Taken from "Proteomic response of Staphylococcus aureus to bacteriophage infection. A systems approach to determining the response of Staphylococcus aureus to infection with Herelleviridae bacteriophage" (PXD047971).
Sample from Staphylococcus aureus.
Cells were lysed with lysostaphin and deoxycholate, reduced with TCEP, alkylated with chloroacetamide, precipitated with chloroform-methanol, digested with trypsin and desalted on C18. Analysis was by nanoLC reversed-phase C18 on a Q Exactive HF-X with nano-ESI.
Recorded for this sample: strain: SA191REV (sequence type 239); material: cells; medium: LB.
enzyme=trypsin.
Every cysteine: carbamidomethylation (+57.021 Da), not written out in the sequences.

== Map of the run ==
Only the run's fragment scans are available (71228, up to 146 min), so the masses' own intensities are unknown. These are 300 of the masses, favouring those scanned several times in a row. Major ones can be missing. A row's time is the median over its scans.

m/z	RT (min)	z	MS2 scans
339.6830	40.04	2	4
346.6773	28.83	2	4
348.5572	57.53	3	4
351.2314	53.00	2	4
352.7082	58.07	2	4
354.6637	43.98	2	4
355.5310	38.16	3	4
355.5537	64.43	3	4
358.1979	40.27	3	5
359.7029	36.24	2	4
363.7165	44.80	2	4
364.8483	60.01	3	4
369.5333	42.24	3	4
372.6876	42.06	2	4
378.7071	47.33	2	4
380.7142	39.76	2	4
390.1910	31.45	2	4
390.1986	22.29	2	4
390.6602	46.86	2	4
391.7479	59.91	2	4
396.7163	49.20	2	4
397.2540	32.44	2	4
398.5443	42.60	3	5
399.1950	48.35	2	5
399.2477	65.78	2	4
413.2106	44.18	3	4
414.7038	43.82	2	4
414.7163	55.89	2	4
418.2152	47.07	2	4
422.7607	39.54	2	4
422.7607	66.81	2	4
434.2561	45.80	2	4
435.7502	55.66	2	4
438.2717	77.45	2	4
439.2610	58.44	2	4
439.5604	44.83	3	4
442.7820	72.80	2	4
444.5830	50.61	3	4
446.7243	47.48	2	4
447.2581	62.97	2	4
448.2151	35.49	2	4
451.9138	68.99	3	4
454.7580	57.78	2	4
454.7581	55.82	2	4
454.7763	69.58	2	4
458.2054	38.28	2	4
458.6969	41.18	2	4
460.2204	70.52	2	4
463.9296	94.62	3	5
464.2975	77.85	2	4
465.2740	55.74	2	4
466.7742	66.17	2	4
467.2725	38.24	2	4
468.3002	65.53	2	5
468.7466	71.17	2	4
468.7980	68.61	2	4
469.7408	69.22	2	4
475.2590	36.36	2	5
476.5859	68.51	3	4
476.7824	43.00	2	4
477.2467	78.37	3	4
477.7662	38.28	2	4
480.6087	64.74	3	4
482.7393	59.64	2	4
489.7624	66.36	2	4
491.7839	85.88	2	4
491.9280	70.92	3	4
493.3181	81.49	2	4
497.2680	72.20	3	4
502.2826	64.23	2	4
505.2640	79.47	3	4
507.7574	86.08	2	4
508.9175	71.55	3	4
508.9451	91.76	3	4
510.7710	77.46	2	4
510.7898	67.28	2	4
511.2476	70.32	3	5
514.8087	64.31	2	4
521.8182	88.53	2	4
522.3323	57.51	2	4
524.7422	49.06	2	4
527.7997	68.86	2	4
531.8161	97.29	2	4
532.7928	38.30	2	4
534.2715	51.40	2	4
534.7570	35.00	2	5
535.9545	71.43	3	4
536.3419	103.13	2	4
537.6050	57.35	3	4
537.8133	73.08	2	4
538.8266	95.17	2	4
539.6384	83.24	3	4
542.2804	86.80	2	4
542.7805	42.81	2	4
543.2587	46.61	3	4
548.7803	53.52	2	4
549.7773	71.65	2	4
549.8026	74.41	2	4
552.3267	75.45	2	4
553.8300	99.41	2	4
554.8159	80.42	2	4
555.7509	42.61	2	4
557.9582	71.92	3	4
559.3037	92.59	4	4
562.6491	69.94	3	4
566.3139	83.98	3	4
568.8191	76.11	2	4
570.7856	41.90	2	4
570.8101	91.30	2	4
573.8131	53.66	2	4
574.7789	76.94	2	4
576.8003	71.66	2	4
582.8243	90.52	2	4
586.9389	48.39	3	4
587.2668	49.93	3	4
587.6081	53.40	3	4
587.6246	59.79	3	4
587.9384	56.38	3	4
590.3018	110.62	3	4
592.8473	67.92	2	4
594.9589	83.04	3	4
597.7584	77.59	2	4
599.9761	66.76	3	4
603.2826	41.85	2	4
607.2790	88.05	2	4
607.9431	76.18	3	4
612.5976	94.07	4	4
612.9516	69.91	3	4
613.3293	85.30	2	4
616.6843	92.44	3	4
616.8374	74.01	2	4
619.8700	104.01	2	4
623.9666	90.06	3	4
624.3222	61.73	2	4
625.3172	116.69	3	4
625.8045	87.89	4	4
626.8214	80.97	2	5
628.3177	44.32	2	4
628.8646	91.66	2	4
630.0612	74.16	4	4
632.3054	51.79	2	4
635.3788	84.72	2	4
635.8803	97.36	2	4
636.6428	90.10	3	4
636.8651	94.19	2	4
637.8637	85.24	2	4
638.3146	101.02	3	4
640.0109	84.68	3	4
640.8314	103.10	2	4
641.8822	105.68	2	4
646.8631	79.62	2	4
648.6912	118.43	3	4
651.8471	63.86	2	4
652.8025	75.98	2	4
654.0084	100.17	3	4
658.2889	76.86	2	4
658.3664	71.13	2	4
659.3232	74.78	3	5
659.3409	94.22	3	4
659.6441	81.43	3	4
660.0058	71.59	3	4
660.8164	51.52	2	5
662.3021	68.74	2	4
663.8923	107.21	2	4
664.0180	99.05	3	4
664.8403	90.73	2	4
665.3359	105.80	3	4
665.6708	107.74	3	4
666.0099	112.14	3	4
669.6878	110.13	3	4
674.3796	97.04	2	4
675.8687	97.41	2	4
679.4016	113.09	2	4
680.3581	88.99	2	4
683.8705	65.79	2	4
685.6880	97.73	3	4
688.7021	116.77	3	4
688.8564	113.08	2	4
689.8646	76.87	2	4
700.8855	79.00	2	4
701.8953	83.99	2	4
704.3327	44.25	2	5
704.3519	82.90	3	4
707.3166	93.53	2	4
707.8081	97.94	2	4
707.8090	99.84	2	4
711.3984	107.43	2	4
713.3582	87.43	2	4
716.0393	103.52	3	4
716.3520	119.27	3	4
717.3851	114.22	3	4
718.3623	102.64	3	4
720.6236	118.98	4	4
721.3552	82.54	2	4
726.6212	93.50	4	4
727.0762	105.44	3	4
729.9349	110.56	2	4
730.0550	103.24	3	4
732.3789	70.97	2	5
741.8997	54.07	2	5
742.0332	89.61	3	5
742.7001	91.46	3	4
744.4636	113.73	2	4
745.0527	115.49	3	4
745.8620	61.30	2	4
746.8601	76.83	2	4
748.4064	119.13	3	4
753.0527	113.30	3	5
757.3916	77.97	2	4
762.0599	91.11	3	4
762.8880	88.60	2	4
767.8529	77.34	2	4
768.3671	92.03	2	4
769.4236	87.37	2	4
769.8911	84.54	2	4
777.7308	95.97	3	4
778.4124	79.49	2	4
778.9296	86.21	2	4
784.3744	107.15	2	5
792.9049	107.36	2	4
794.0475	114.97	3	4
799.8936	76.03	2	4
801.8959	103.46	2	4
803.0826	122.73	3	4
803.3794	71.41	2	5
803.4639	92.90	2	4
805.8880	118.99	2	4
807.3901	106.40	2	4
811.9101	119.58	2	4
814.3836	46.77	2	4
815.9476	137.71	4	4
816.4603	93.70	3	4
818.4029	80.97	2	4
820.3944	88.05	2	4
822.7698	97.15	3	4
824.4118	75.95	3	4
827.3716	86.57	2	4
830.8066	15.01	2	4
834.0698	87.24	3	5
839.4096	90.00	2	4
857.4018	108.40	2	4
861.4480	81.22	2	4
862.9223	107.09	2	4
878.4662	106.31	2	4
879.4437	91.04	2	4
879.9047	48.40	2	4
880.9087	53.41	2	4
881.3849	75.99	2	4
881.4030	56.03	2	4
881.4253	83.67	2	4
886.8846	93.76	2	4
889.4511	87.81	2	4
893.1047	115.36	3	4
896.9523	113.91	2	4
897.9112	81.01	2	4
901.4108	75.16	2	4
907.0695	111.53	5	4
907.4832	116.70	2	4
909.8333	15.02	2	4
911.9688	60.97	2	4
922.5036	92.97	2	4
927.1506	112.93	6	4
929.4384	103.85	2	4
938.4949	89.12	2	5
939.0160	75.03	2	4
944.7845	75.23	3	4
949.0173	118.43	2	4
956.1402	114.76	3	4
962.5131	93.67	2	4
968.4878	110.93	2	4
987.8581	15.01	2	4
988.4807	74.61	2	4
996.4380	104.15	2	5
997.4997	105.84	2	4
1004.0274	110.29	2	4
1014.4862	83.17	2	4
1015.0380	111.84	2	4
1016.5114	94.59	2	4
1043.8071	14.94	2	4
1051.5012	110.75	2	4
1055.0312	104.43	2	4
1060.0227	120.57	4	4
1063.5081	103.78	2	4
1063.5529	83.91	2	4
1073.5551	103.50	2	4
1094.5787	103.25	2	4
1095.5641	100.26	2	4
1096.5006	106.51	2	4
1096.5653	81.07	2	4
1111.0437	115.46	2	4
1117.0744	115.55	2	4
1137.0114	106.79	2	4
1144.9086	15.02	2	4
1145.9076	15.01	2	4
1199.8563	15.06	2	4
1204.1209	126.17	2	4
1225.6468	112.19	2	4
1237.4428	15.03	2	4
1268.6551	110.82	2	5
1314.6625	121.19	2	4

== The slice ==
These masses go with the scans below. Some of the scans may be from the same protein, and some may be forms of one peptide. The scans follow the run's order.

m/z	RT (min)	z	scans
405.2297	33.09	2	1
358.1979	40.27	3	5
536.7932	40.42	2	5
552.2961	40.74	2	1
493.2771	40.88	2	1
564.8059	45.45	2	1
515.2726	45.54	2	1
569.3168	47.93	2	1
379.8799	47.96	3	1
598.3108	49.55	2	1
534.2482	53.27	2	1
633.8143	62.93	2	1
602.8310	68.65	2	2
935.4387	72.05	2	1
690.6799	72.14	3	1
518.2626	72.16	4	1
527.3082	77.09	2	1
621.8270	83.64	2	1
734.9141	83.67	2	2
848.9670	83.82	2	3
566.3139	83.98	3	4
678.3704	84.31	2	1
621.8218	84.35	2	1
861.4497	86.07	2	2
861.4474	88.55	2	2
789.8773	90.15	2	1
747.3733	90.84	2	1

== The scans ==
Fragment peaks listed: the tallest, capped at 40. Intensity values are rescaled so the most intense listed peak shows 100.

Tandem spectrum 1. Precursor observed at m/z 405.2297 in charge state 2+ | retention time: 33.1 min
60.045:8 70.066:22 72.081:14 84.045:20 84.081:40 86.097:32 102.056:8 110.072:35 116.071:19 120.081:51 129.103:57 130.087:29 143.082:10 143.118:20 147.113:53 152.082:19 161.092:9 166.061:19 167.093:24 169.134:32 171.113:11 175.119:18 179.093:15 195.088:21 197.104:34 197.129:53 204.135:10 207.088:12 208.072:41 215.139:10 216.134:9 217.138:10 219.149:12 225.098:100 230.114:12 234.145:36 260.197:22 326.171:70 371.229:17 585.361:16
ID: SHPVEIK [85%]
Fragment assignments:
* 225.098 = b2
* 326.171 = int(PVE)
* 129.103 = y1-H2O
* 147.113 = y1
* 84.081 = K-NH3 immonium
* 110.072 = H immonium
* 197.104 = a2
* 86.097 = L/I immonium
* 130.087 = y1-NH3
* 70.066 = P immonium
* 260.197 = y2
* 84.045 = E-H2O immonium
* 371.229 = y3-H2O
* 585.361 = y5
* 72.081 = V immonium
* 207.088 = b2-H2O
* 60.045 = a1
* 102.056 = E immonium

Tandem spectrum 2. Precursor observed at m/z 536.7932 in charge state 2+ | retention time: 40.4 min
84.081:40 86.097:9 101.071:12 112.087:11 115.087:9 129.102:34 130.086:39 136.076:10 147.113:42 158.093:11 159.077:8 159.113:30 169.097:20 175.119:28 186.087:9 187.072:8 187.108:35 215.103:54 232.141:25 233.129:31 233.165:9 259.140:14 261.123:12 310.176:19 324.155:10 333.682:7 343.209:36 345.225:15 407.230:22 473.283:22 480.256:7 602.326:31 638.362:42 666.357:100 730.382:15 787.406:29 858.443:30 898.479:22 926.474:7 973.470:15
ID: SVRPPEPYK [99%]
Fragment assignments:
* 666.357 = b6
* 147.113 = y1
* 638.362 = a6
* 84.081 = K-NH3 immonium
* 130.086 = y1-NH3
* 343.209 = b3
* 187.108 = b2
* 129.102 = y1-H2O
* 233.129 = int(PY-CO)
* 159.113 = a2
* 407.230 = y3
* 898.479 = a8
* 169.097 = b2-H2O
* 310.176 = y2
* 730.382 = y6
* 261.123 = int(PY)
* 112.087 = R-NH3 immonium
* 136.076 = Y immonium
* 324.155 = int(PPE)
* 480.256 = int(RPPE)
* 926.474 = b8
* 333.682 = b6++

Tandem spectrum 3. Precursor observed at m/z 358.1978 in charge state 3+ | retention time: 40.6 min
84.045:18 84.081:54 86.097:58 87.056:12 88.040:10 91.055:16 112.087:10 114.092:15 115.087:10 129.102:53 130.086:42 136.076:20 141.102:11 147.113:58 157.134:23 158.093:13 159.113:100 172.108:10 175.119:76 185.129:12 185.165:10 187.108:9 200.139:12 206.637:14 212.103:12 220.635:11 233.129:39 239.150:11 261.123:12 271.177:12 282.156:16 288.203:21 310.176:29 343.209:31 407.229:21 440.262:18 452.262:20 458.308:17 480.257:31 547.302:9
Same neutral mass as scan 2, at another charge and at about the same time. Shared peaks include scan 2's b2, b3, y1, y2 and y3.
ID: SVRPPEPYK [99%]
Fragment assignments:
* 159.113 = a2
* 147.113 = y1
* 84.081 = K-NH3 immonium
* 129.102 = y1-H2O
* 130.086 = y1-NH3
* 343.209 = b3
* 480.257 = int(RPPE)
* 310.176 = y2
* 407.229 = y3
* 136.076 = Y immonium
* 440.262 = b4
* 84.045 = E-H2O immonium
* 220.635 = b4++
* 172.108 = b3++
* 112.087 = R-NH3 immonium
* 187.108 = b2

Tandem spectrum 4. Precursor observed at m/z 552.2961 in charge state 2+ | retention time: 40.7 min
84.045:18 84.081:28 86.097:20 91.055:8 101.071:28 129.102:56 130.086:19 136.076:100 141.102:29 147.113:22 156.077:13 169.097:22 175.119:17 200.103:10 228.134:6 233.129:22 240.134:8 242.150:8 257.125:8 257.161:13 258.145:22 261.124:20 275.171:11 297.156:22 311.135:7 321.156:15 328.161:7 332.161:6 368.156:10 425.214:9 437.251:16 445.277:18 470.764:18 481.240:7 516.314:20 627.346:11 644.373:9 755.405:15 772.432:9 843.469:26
ID: YPAQQAGLQK [50%]; or YPAQQAGIQK [50%]
The I/L forms fit the peaks equally well.
Fragment assignments (top candidate):
* 136.076 = Y immonium
* 129.102 = y1-H2O
* 141.102 = int(PA-CO)
* 84.081 = K-NH3 immonium
* 101.071 = Q immonium
* 843.469 = y8
* 258.145 = y2-NH3
* 147.113 = y1
* 297.156 = int(PAQ)
* 169.097 = int(PA)
* 233.129 = a2
* 516.314 = y5
* 261.124 = b2
* 86.097 = L/I immonium
* 130.086 = y1-NH3
* 84.045 = Q-NH3 immonium
* 445.277 = y4
* 470.764 = y9++
* 755.405 = y7-NH3
* 257.161 = y2-H2O
* 627.346 = y6-NH3
* 275.171 = y2
* 200.103 = int(AQ)
* 644.373 = y6
* 425.214 = int(PAQQ)
* 772.432 = y7
* 257.125 = int(QQ)
* 242.150 = int(LQ)
* 328.161 = int(AQQ)
* 332.161 = b3

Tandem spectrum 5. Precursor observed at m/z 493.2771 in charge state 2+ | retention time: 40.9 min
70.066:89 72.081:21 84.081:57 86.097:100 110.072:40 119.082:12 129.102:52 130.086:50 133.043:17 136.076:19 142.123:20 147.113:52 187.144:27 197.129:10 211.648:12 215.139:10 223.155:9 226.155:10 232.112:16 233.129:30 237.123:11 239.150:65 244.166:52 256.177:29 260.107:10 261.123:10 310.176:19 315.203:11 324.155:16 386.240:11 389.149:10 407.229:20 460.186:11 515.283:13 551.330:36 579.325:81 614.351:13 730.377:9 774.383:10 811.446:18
Relative to scan 3, this peptide measures about 87.03 Da lighter. The peaks in common include scan 3's y1, y2 and y3. Moved by the same mass: that scan's b3 to 256.177 (b2 here).
ID: VRPPEPYK [98%]
Fragment assignments:
* 70.066 = P immonium
* 579.325 = b5
* 239.150 = b2-NH3
* 84.081 = K-NH3 immonium
* 147.113 = y1
* 129.102 = y1-H2O
* 130.086 = y1-NH3
* 551.330 = a5
* 233.129 = int(PY-CO)
* 256.177 = b2
* 72.081 = V immonium
* 407.229 = y3
* 310.176 = y2
* 136.076 = Y immonium
* 324.155 = int(PPE)
* 261.123 = int(PY)
* 730.377 = y6

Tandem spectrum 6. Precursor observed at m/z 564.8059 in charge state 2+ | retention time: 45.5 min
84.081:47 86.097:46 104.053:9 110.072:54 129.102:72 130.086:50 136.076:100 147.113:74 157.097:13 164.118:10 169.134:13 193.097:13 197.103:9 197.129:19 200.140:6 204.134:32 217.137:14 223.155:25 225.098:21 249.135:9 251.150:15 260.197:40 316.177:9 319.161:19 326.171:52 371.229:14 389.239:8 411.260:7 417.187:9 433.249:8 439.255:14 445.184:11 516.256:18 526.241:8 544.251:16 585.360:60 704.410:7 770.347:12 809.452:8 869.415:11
Compared with scan 1, the neutral mass is about 319.15 Da heavier. Shared peaks include scan 1's y1, y2 and y5. Moved by the same mass: scan 1's b2 to 544.251 (b5 here).
ID: VGYSHPVEIK [99%]
Fragment assignments:
* 136.076 = Y immonium
* 147.113 = y1
* 129.102 = a2
* 585.360 = y5
* 110.072 = H immonium
* 326.171 = int(PVE)
* 130.086 = y1-NH3
* 84.081 = K-NH3 immonium
* 86.097 = L/I immonium
* 260.197 = y2
* 225.098 = int(SH)
* 197.129 = int(PV)
* 516.256 = a5
* 544.251 = b5
* 439.255 = int(PVEI)
* 371.229 = y3-H2O
* 169.134 = int(PV-CO)
* 157.097 = b2
* 445.184 = int(GYSH)
* 869.415 = b8
* 197.103 = int(SH-CO)
* 389.239 = y3
* 526.241 = b5-H2O
* 809.452 = y7
* 704.410 = y6-H2O

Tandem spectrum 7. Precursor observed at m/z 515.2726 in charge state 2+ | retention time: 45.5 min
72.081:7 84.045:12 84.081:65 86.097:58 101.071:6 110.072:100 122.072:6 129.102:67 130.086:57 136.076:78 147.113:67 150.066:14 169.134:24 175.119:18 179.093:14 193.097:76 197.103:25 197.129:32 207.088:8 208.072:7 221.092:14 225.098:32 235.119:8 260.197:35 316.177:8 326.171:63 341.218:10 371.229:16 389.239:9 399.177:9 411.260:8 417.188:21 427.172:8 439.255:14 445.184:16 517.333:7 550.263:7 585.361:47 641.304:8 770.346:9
Compared with scan 6, the neutral mass is about 99.07 Da lighter. The peaks in common include that scan's y1, y2, y3 and y5. Moved by the same mass: that scan's b5 to 445.184 (b4 here), b8 to 770.346 (b7 here).
ID: GYSHPVEIK [99%]
Fragment assignments:
* 110.072 = H immonium
* 136.076 = Y immonium
* 193.097 = a2
* 147.113 = y1
* 129.102 = y1-H2O
* 84.081 = K-NH3 immonium
* 326.171 = int(PVE)
* 86.097 = L/I immonium
* 130.086 = y1-NH3
* 585.361 = y5
* 260.197 = y2
* 197.129 = int(PV)
* 225.098 = int(SH)
* 197.103 = int(SH-CO)
* 169.134 = int(PV-CO)
* 417.188 = a4
* 371.229 = y3-H2O
* 445.184 = b4
* 221.092 = b2
* 439.255 = int(PVEI)
* 84.045 = E-H2O immonium
* 770.346 = b7
* 389.239 = y3
* 207.088 = int(SH-H2O)
* 427.172 = b4-H2O
* 235.119 = int(HP)
* 641.304 = b6
* 72.081 = V immonium

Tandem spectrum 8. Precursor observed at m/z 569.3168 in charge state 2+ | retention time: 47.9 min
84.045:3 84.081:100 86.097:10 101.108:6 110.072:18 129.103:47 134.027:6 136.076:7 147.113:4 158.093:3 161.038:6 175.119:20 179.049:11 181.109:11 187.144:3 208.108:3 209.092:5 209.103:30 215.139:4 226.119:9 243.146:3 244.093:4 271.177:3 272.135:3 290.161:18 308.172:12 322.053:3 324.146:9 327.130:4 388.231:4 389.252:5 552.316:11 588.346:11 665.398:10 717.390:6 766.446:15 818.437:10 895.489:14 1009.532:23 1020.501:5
ID: KNETLYTIR [99%]
Fragment assignments:
* 84.081 = K-NH3 immonium
* 1009.532 = y8
* 175.119 = y1
* 766.446 = y6
* 895.489 = y7
* 552.316 = y4
* 665.398 = y5
* 86.097 = L/I immonium
* 226.119 = b2-NH3
* 136.076 = Y immonium
* 101.108 = a1
* 389.252 = y3
* 271.177 = y2-NH3
* 158.093 = y1-NH3
* 243.146 = b2
* 84.045 = E-H2O immonium

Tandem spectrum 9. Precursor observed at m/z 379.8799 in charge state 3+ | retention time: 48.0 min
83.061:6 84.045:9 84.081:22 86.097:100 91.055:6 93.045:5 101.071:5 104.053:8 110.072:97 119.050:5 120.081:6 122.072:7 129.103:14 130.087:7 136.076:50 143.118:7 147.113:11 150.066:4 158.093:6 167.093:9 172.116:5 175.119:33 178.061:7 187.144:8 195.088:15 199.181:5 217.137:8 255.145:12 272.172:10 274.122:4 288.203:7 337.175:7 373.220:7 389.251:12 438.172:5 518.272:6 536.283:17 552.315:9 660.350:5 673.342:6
Same neutral mass as scan 8, in a different charge state and at about the same time. Shared peaks include that scan's y1, y3 and y4.
ID: KNETLYTIR [99%]
Fragment assignments:
* 86.097 = L/I immonium
* 136.076 = Y immonium
* 175.119 = y1
* 84.081 = K-NH3 immonium
* 389.251 = y3
* 84.045 = E-H2O immonium
* 552.315 = y4
* 288.203 = y2
* 158.093 = y1-NH3

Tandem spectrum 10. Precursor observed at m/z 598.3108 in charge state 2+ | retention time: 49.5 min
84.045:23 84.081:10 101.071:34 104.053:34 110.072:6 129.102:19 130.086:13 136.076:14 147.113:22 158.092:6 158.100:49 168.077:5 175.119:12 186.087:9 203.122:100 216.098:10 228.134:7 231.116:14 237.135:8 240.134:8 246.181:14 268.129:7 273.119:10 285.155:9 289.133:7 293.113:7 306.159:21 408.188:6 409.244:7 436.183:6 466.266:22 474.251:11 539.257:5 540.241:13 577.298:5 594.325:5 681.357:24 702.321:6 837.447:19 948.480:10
ID: MVQGVSQGYVK [99%]
Fragment assignments:
* 203.122 = a2
* 104.053 = M immonium
* 101.071 = Q immonium
* 681.357 = y6
* 84.045 = Q-NH3 immonium
* 466.266 = y4
* 147.113 = y1
* 837.447 = y8
* 129.102 = y1-H2O
* 231.116 = b2
* 246.181 = y2
* 136.076 = Y immonium
* 130.086 = y1-NH3
* 474.251 = y9-H2O++
* 273.119 = int(SQG)
* 216.098 = int(SQ)
* 84.081 = K-NH3 immonium
* 948.480 = y9-NH3
* 285.155 = int(VQG)
* 186.087 = int(QG)
* 228.134 = int(VQ)
* 409.244 = y3
* 158.092 = int(QG-CO)
* 436.183 = int(SQGY)
* 577.298 = y5-NH3
* 594.325 = y5

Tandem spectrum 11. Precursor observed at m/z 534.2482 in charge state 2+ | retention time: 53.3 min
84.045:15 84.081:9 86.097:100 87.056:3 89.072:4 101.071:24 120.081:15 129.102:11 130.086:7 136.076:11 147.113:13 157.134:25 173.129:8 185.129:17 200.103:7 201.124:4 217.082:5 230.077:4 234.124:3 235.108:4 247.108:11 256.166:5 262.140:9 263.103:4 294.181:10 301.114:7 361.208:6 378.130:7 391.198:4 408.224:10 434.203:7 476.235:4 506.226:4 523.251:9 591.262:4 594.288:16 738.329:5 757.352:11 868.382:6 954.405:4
ID: ISEFDDVDK [99%]
Fragment assignments:
* 86.097 = L/I immonium
* 84.045 = E-H2O immonium
* 120.081 = F immonium
* 147.113 = y1
* 129.102 = y1-H2O
* 84.081 = K-NH3 immonium
* 262.140 = y2
* 173.129 = a2
* 378.130 = int(FDD)
* 130.086 = y1-NH3
* 361.208 = y3
* 217.082 = int(SE)
* 738.329 = y6
* 954.405 = y8
* 591.262 = y5
* 476.235 = y4
* 201.124 = b2
* 235.108 = int(FD-CO)
* 263.103 = int(FD)

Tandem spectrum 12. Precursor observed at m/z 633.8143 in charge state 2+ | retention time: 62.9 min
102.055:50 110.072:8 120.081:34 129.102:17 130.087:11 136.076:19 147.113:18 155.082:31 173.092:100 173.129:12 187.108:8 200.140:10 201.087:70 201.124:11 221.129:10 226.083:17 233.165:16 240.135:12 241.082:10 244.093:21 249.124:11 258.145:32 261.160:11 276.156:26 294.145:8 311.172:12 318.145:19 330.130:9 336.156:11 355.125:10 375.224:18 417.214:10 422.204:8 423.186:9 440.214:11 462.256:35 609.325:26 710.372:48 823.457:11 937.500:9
ID: AEENITFSVEK [99%]
Fragment assignments:
* 173.092 = a2
* 201.087 = b2
* 102.055 = E immonium
* 710.372 = y6
* 462.256 = y4
* 120.081 = F immonium
* 258.145 = y2-H2O
* 276.156 = y2
* 609.325 = y5
* 244.093 = int(EN)
* 318.145 = int(TFS-H2O)
* 147.113 = y1
* 375.224 = y3
* 226.083 = int(EN-H2O)
* 129.102 = y1-H2O
* 249.124 = int(TF)
* 336.156 = int(TFS)
* 823.457 = y7
* 130.087 = y1-NH3
* 221.129 = int(TF-CO)
* 937.500 = y8
* 330.130 = b3
* 187.108 = int(SV)

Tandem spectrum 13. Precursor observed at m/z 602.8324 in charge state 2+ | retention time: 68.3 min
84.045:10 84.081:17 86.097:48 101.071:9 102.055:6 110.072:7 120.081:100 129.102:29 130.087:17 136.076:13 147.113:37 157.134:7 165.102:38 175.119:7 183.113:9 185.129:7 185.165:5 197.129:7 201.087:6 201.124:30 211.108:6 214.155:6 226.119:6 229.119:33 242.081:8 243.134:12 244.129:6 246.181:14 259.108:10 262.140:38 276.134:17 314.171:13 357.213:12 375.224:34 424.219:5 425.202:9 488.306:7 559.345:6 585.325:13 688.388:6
ID: FQQIEAIEVK [99%]
Fragment assignments:
* 120.081 = F immonium
* 86.097 = L/I immonium
* 147.113 = y1
* 375.224 = y3
* 229.119 = int(EV)
* 201.124 = int(EV-CO)
* 129.102 = y1-H2O
* 130.087 = y1-NH3
* 276.134 = b2
* 84.081 = K-NH3 immonium
* 246.181 = y2
* 314.171 = int(IEA)
* 357.213 = y3-H2O
* 243.134 = int(IE)
* 259.108 = b2-NH3
* 84.045 = E-H2O immonium
* 101.071 = Q immonium
* 488.306 = y4
* 157.134 = int(AI-CO)
* 185.129 = int(AI)
* 201.087 = int(EA)
* 211.108 = int(EV-H2O)
* 102.055 = E immonium
* 688.388 = y6
* 559.345 = y5

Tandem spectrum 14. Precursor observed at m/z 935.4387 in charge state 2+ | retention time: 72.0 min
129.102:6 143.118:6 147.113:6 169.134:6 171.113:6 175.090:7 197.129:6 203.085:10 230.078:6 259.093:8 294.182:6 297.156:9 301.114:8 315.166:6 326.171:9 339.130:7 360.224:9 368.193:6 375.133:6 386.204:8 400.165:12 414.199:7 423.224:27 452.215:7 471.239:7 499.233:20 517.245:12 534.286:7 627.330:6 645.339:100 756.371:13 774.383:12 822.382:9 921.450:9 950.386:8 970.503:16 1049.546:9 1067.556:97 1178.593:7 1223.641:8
ID: MAGDGLEEPPVEPGMNVK [90%]
Fragment assignments:
* 645.339 = y6
* 1067.556 = y10
* 423.224 = int(EPPV)
* 499.233 = int(PGMNV)
* 970.503 = y9
* 756.371 = y7-H2O
* 400.165 = int(PGMN)
* 774.383 = y7
* 203.085 = b2
* 1049.546 = y10-H2O
* 360.224 = y3
* 326.171 = int(PVE)
* 259.093 = int(EE)
* 301.114 = int(AGDG)
* 175.090 = a2
* 534.286 = y10++
* 1178.593 = y11-H2O
* 143.118 = int(GL-CO)
* 129.102 = y1-H2O
* 147.113 = y1
* 294.182 = int(PPV)
* 375.133 = b4
* 171.113 = int(GL)
* 230.078 = int(GDG)
* 169.134 = int(PV-CO)
* 197.129 = int(PV)

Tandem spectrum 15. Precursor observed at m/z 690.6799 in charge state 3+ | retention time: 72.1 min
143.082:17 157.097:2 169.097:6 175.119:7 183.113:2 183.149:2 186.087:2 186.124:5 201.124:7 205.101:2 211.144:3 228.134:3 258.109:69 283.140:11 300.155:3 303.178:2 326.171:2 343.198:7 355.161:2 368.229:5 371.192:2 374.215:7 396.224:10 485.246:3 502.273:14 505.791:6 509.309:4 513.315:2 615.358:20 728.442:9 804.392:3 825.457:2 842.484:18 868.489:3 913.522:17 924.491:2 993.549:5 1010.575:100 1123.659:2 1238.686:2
ID: LNEENEITHIILDDHHK [60%]
Fragment assignments:
* 228.134 = b2
Likely also present: AADLPANLIQAQR (2+), giving b2 143.082, y1 175.119, b3 258.109, y2 303.178, b4 371.192, y3 374.215, y4 502.273, y5 615.358, y6 728.442, y7 842.484, y8 913.522, y9 1010.575, y10 1123.659, y11 1238.686

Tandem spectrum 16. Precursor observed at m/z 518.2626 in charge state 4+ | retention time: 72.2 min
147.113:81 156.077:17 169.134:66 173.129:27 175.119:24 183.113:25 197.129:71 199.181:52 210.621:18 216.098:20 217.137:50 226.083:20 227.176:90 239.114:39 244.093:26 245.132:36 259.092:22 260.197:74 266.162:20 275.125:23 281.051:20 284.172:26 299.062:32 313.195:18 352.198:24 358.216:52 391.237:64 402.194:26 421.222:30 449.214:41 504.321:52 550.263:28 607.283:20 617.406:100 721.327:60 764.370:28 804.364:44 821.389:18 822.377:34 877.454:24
ID: LNEENEITHIILDDHHK [90%]
Fragment assignments:
* 147.113 = y1
* 764.370 = y6
* 284.172 = y2
* 877.454 = y7
* 266.162 = y2-H2O

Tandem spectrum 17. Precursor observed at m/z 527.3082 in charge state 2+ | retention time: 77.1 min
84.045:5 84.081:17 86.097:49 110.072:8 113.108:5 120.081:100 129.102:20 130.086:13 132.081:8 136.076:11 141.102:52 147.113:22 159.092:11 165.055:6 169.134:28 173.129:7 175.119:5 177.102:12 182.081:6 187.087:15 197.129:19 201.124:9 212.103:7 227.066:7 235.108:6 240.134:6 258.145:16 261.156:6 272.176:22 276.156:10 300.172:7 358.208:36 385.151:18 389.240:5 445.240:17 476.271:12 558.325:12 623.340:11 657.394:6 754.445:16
ID: LWPVISPNK [99%]
Fragment assignments:
* 86.097 = L/I immonium
* 358.208 = y3
* 272.176 = a2
* 147.113 = y1
* 129.102 = y1-H2O
* 445.240 = y4
* 84.081 = K-NH3 immonium
* 754.445 = y7
* 130.086 = y1-NH3
* 558.325 = y5
* 159.092 = W immonium
* 300.172 = b2
* 657.394 = y6
* 261.156 = y2

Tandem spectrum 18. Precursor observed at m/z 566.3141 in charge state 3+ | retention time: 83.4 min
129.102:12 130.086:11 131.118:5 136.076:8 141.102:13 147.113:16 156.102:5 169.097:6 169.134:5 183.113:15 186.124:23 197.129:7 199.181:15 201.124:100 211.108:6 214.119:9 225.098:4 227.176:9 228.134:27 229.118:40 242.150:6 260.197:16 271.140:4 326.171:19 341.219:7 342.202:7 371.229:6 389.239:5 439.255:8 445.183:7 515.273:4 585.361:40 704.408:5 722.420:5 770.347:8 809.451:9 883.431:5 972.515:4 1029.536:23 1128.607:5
Compared with scan 6, the neutral mass is about 568.32 Da heavier. The peaks in common include that scan's y1, y2, y3, y5 and y7.
ID: DLILNVGYSHPVEIK [99%]
Fragment assignments:
* 201.124 = a2
* 229.118 = b2
* 585.361 = y5
* 228.134 = int(LN)
* 186.124 = int(NV-CO)
* 1029.536 = y9
* 326.171 = int(PVE)
* 260.197 = y2
* 147.113 = y1
* 199.181 = int(LI-CO)
* 129.102 = y1-H2O
* 130.086 = y1-NH3
* 214.119 = int(NV)
* 809.451 = y7
* 227.176 = int(LI)
* 136.076 = Y immonium
* 439.255 = int(PVEI)
* 445.183 = int(GYSH)
* 342.202 = b3
* 197.129 = int(PV)
* 341.219 = int(ILN)
* 211.108 = b2-H2O
* 371.229 = y3-H2O
* 704.408 = y6-H2O
* 169.134 = int(PV-CO)
* 1128.607 = y10
* 722.420 = y6
* 389.239 = y3
* 225.098 = int(SH)
* 972.515 = y8
* 271.140 = int(NVG)
* 515.273 = y9++

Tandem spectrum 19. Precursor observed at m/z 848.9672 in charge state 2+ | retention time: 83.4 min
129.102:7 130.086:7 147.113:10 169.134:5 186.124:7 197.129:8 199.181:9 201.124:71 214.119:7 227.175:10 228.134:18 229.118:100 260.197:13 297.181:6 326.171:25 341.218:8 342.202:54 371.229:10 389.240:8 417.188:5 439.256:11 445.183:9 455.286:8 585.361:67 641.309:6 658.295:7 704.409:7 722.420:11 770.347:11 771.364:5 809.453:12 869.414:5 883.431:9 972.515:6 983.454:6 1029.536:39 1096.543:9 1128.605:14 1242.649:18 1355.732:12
Same neutral mass as scan 18, at another charge and at about the same time. Recurring here: scan 18's y2, y3, y5, y6, y7, y8, y9 and y10.
ID: DLILNVGYSHPVEIK [99%]
Fragment assignments:
* 229.118 = b2
* 201.124 = a2
* 585.361 = y5
* 342.202 = b3
* 1029.536 = y9
* 326.171 = int(PVE)
* 1242.649 = y11
* 228.134 = int(LN)
* 1128.605 = y10
* 260.197 = y2
* 809.453 = y7
* 1355.732 = y12
* 439.256 = int(PVEI)
* 722.420 = y6
* 147.113 = y1
* 371.229 = y3-H2O
* 227.175 = int(LI)
* 199.181 = int(LI-CO)
* 445.183 = int(GYSH)
* 341.218 = int(ILN)
* 197.129 = int(PV)
* 389.240 = y3
* 455.286 = b4
* 704.409 = y6-H2O
* 130.086 = y1-NH3
* 186.124 = int(NV-CO)
* 214.119 = int(NV)
* 129.102 = y1-H2O
* 972.515 = y8
* 169.134 = int(PV-CO)

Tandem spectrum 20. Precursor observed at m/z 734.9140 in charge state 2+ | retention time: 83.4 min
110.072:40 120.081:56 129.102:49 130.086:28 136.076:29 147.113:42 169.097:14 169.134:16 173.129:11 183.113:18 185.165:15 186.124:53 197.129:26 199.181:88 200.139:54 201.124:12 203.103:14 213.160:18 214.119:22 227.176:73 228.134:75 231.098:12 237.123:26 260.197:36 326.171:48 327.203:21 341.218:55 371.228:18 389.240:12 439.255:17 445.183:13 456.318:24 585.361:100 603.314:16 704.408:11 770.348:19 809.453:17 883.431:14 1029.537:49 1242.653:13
Against scan 19, this peptide measures about 228.11 Da lighter. Recurring here: scan 19's y1, y2, y3, y5, y7, y9 and y11. Moved by the same mass: that scan's b4 to 227.176 (b2 here).
ID: ILNVGYSHPVEIK [99%]
Fragment assignments:
* 585.361 = y5
* 199.181 = a2
* 228.134 = int(LN)
* 227.176 = b2
* 341.218 = b3
* 200.139 = int(LN-CO)
* 186.124 = int(NV-CO)
* 1029.537 = y9
* 129.102 = y1-H2O
* 326.171 = int(PVE)
* 147.113 = y1
* 110.072 = H immonium
* 260.197 = y2
* 136.076 = Y immonium
* 130.086 = y1-NH3
* 197.129 = int(PV)
* 214.119 = int(NV)
* 327.203 = int(LNV)
* 371.228 = y3-H2O
* 439.255 = int(PVEI)
* 809.453 = y7
* 169.134 = int(PV-CO)
* 445.183 = int(GYSH)
* 1242.653 = y11
* 389.240 = y3
* 704.408 = y6-H2O

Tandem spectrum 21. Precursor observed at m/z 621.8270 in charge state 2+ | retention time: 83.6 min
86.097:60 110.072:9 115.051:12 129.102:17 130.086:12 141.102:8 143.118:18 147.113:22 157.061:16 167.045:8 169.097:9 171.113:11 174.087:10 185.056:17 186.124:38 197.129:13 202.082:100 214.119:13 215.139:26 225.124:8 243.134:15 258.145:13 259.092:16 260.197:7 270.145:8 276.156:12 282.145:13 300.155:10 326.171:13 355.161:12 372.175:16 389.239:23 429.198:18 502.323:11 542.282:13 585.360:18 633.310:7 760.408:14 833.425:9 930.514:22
Compared with scan 6, this peptide measures about 114.04 Da heavier. Recurring here: that scan's y1, y2, y3 and y5.
ID: NVGYSHPVEIK [99%]
Fragment assignments:
* 86.097 = L/I immonium
* 186.124 = a2
* 389.239 = y3
* 147.113 = y1
* 585.360 = y5
* 129.102 = y1-H2O
* 326.171 = int(PVE)
* 214.119 = b2
* 130.086 = y1-NH3
* 110.072 = H immonium
* 260.197 = y2

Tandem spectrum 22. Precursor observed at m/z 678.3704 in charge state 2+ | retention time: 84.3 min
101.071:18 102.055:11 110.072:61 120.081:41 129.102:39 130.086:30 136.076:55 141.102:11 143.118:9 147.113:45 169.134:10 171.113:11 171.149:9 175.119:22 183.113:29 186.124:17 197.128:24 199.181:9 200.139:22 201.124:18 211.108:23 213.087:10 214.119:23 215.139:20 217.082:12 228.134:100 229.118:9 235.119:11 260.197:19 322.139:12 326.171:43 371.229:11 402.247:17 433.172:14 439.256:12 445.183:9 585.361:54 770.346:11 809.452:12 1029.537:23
Against scan 21, the neutral mass is about 113.09 Da heavier. Shared peaks include that scan's y1, y2 and y5.
ID: LNVGYSHPVEIK [99%]
Fragment assignments:
* 228.134 = b2
* 110.072 = H immonium
* 136.076 = Y immonium
* 585.361 = y5
* 147.113 = y1
* 326.171 = int(PVE)
* 129.102 = y1-H2O
* 130.086 = y1-NH3
* 197.128 = int(PV)
* 211.108 = b2-NH3
* 214.119 = int(NV)
* 1029.537 = y9
* 200.139 = a2
* 260.197 = y2
* 201.124 = int(VE-CO)
* 186.124 = int(NV-CO)
* 439.256 = int(PVEI)
* 809.452 = y7
* 371.229 = y3-H2O
* 235.119 = int(HP)
* 102.055 = E immonium
* 169.134 = int(PV-CO)
* 445.183 = int(GYSH)
* 229.118 = int(VE)

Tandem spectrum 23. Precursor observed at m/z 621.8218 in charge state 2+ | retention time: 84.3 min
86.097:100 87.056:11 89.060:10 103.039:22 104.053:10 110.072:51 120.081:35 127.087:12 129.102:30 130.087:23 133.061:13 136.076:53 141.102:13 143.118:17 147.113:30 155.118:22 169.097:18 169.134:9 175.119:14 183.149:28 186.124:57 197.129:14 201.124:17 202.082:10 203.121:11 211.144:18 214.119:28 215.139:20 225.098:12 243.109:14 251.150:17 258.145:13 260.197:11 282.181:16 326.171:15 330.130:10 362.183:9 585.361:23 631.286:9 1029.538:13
ID: NVGYSHPVEIK [40%]
Fragment assignments:
* 86.097 = L/I immonium
* 186.124 = a2
* 136.076 = Y immonium
* 110.072 = H immonium
* 129.102 = y1-H2O
* 147.113 = y1
* 214.119 = b2
* 585.361 = y5
* 130.087 = y1-NH3
* 326.171 = int(PVE)
* 197.129 = int(PV)
* 1029.538 = y9
* 225.098 = int(SH)
* 260.197 = y2
* 87.056 = a1
* 169.134 = int(PV-CO)

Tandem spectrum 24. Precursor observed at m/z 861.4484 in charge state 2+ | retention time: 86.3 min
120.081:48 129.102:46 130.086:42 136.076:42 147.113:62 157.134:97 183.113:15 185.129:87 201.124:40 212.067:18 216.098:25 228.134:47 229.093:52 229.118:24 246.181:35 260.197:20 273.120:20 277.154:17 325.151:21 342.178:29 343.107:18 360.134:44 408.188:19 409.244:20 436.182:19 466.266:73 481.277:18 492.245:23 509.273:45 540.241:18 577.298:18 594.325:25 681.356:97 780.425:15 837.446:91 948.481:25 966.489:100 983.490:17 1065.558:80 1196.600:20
Compared with scan 10, this peptide measures about 526.28 Da heavier. Shared peaks include scan 10's y1, y2, y3, y4, y5, y6 and y8.
ID: ALLNNMVQ[Deamidated]GVSQGYVK [99%]
Fragment assignments:
* 966.489 = y9
* 681.356 = y6
* 157.134 = a2
* 837.446 = y8
* 185.129 = b2
* 1065.558 = y10
* 466.266 = y4
* 147.113 = y1
* 229.093 = int(NN)
* 228.134 = int(LN)
* 129.102 = y1-H2O
* 509.273 = b5-NH3
* 360.134 = int(NNM)
* 130.086 = y1-NH3
* 136.076 = Y immonium
* 201.124 = int(VQ[Deamidated]-CO)
* 246.181 = y2
* 342.178 = int(LNN)
* 216.098 = int(SQ)
* 594.325 = y5
* 948.481 = y9-H2O
* 229.118 = int(VQ[Deamidated])
* 273.120 = int(SQG)
* 409.244 = y3
* 1196.600 = y11
* 436.182 = int(SQGY)
* 577.298 = y5-NH3
* 780.425 = y7

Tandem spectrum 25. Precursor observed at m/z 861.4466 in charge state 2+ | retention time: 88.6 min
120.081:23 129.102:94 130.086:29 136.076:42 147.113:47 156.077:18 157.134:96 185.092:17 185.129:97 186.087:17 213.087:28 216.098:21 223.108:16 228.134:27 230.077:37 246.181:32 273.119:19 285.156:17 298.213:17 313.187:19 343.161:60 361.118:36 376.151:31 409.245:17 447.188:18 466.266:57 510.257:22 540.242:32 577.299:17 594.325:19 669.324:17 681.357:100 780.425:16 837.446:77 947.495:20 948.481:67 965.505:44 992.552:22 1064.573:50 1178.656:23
The same precursor as scan 24, but 2 min later. A modification may sit on another residue here, which would move the fragments between the two sites. Recurring here: scan 24's y1, y2, y3, y4, y5, y6, y7 and y8.
ID: ALLN[Deamidated]NMVQGVSQGYVK [60%]; or ALLNN[Deamidated]MVQGVSQGYVK [35%]
Localization is not certain.
Fragment assignments (top candidate):
* 681.357 = y6
* 185.129 = b2
* 157.134 = a2
* 129.102 = y1-H2O
* 837.446 = y8
* 948.481 = y9-NH3
* 343.161 = int(LN[Deamidated]N)
* 466.266 = y4
* 1064.573 = y10
* 147.113 = y1
* 965.505 = y9
* 136.076 = Y immonium
* 230.077 = int(N[Deamidated]N)
* 361.118 = int(N[Deamidated]NM)
* 246.181 = y2
* 130.086 = y1-NH3
* 228.134 = int(VQ)
* 510.257 = b5-NH3
* 216.098 = int(SQ)
* 947.495 = y9-H2O
* 594.325 = y5
* 273.119 = int(SQG)
* 577.299 = y5-NH3
* 186.087 = int(QG)
* 285.156 = int(VQG)
* 409.245 = y3
* 298.213 = b3
* 780.425 = y7

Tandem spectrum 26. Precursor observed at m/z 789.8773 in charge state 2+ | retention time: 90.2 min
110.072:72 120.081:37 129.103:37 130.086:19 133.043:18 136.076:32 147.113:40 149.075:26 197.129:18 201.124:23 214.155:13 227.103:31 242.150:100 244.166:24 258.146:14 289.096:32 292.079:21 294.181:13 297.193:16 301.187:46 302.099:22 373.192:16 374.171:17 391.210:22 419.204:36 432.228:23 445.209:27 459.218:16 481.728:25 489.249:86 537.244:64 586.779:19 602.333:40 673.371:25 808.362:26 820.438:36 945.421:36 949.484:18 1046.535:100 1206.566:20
ID: AGIMCPEFAIGMGPK [99%]
Fragment assignments:
* 242.150 = b3
* 1046.535 = y10
* 489.249 = y5
* 301.187 = y3
* 147.113 = y1
* 602.333 = y6
* 129.103 = y1-H2O
* 120.081 = F immonium
* 820.438 = y8
* 227.103 = int(PE)
* 445.209 = int(PEFA)
* 673.371 = y7
* 244.166 = y2
* 432.228 = y4
* 292.079 = int(MC)
* 1206.566 = y11
* 130.086 = y1-NH3
* 133.043 = C(cam) immonium
* 949.484 = y9
* 374.171 = int(PEF)
* 373.192 = b4
* 214.155 = a3

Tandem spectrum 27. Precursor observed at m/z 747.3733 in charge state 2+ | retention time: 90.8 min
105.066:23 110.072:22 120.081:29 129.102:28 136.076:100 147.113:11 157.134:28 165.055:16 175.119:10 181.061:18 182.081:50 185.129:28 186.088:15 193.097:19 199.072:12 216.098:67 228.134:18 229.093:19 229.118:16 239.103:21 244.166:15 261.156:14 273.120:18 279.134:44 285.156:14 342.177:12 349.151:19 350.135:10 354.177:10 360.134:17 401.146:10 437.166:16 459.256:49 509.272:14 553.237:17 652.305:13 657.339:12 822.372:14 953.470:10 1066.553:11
ID: ALLNNMVQGVSQGY [85%]
Fragment assignments:
* 136.076 = Y immonium
* 182.081 = y1
* 157.134 = a2
* 185.129 = b2
* 239.103 = y2
* 349.151 = y3-H2O
* 273.120 = int(SQG)
* 360.134 = int(NNM)
* 437.166 = y4-NH3
* 509.272 = b5-NH3
* 285.156 = int(VQG)
* 657.339 = b6
* 342.177 = int(LNN)
* 350.135 = y3-NH3

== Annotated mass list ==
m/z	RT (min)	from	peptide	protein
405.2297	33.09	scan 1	SHPVEIK	rplF
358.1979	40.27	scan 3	SVRPPEPYK	rplF
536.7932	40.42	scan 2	SVRPPEPYK	rplF
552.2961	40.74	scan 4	YPAQQAGLQK (I or L uncertain)	SAV1262
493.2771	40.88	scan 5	VRPPEPYK	rplF
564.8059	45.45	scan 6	VGYSHPVEIK	rplF
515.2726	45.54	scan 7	GYSHPVEIK	rplF
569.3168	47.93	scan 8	KNETLYTIR	SAV1262
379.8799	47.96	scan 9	KNETLYTIR	SAV1262
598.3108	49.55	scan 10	MVQGVSQGYVK	rplF
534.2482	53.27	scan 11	ISEFDDVDK	SAV1262
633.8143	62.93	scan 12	AEENITFSVEK	rplF
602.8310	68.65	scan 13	FQQIEAIEVK	SAV1262
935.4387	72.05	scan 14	MAGDGLEEPPVEPGMNVK	SAV1262
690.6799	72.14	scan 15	LNEENEITHIILDDHHK (uncertain)	SAV1262, if the peptide is right
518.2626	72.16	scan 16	LNEENEITHIILDDHHK	SAV1262
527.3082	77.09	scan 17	LWPVISPNK	cdsA
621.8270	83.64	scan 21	NVGYSHPVEIK	rplF
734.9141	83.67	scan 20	ILNVGYSHPVEIK	rplF
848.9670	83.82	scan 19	DLILNVGYSHPVEIK	rplF
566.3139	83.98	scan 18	DLILNVGYSHPVEIK	rplF
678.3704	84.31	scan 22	LNVGYSHPVEIK	rplF
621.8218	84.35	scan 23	NVGYSHPVEIK (only a guess)	rplF, if the peptide is right
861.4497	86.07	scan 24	ALLNNMVQ[Deamidated]GVSQGYVK	rplF
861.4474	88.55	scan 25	ALLN[Deamidated]NMVQGVSQGYVK (site uncertain)	rplF
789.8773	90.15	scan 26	AGIMCPEFAIGMGPK	SAV1262
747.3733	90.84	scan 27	ALLNNMVQGVSQGY	rplF

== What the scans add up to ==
- Scans 1, 2, 3, 5, 6, 7, 10, 12, 18, 19, 20, 21, 22, 24, 25 and 27: 13 peptides of Large ribosomal subunit protein uL6 (rplF, Q99S36). These scans cover residues 70-85, 102-127 and 150-158 of its 178 residues. Scan 23 may belong here too.
- Scans 4, 8, 9, 11, 13, 14, 16 and 26: 7 peptides of Putative zinc metalloprotease SAV1262 (SAV1262, P63332). These scans cover residues 32-46, 52-60, 70-87, 90-116, 211-220 and 232-240 of its 428 residues. Scan 15 may belong here too.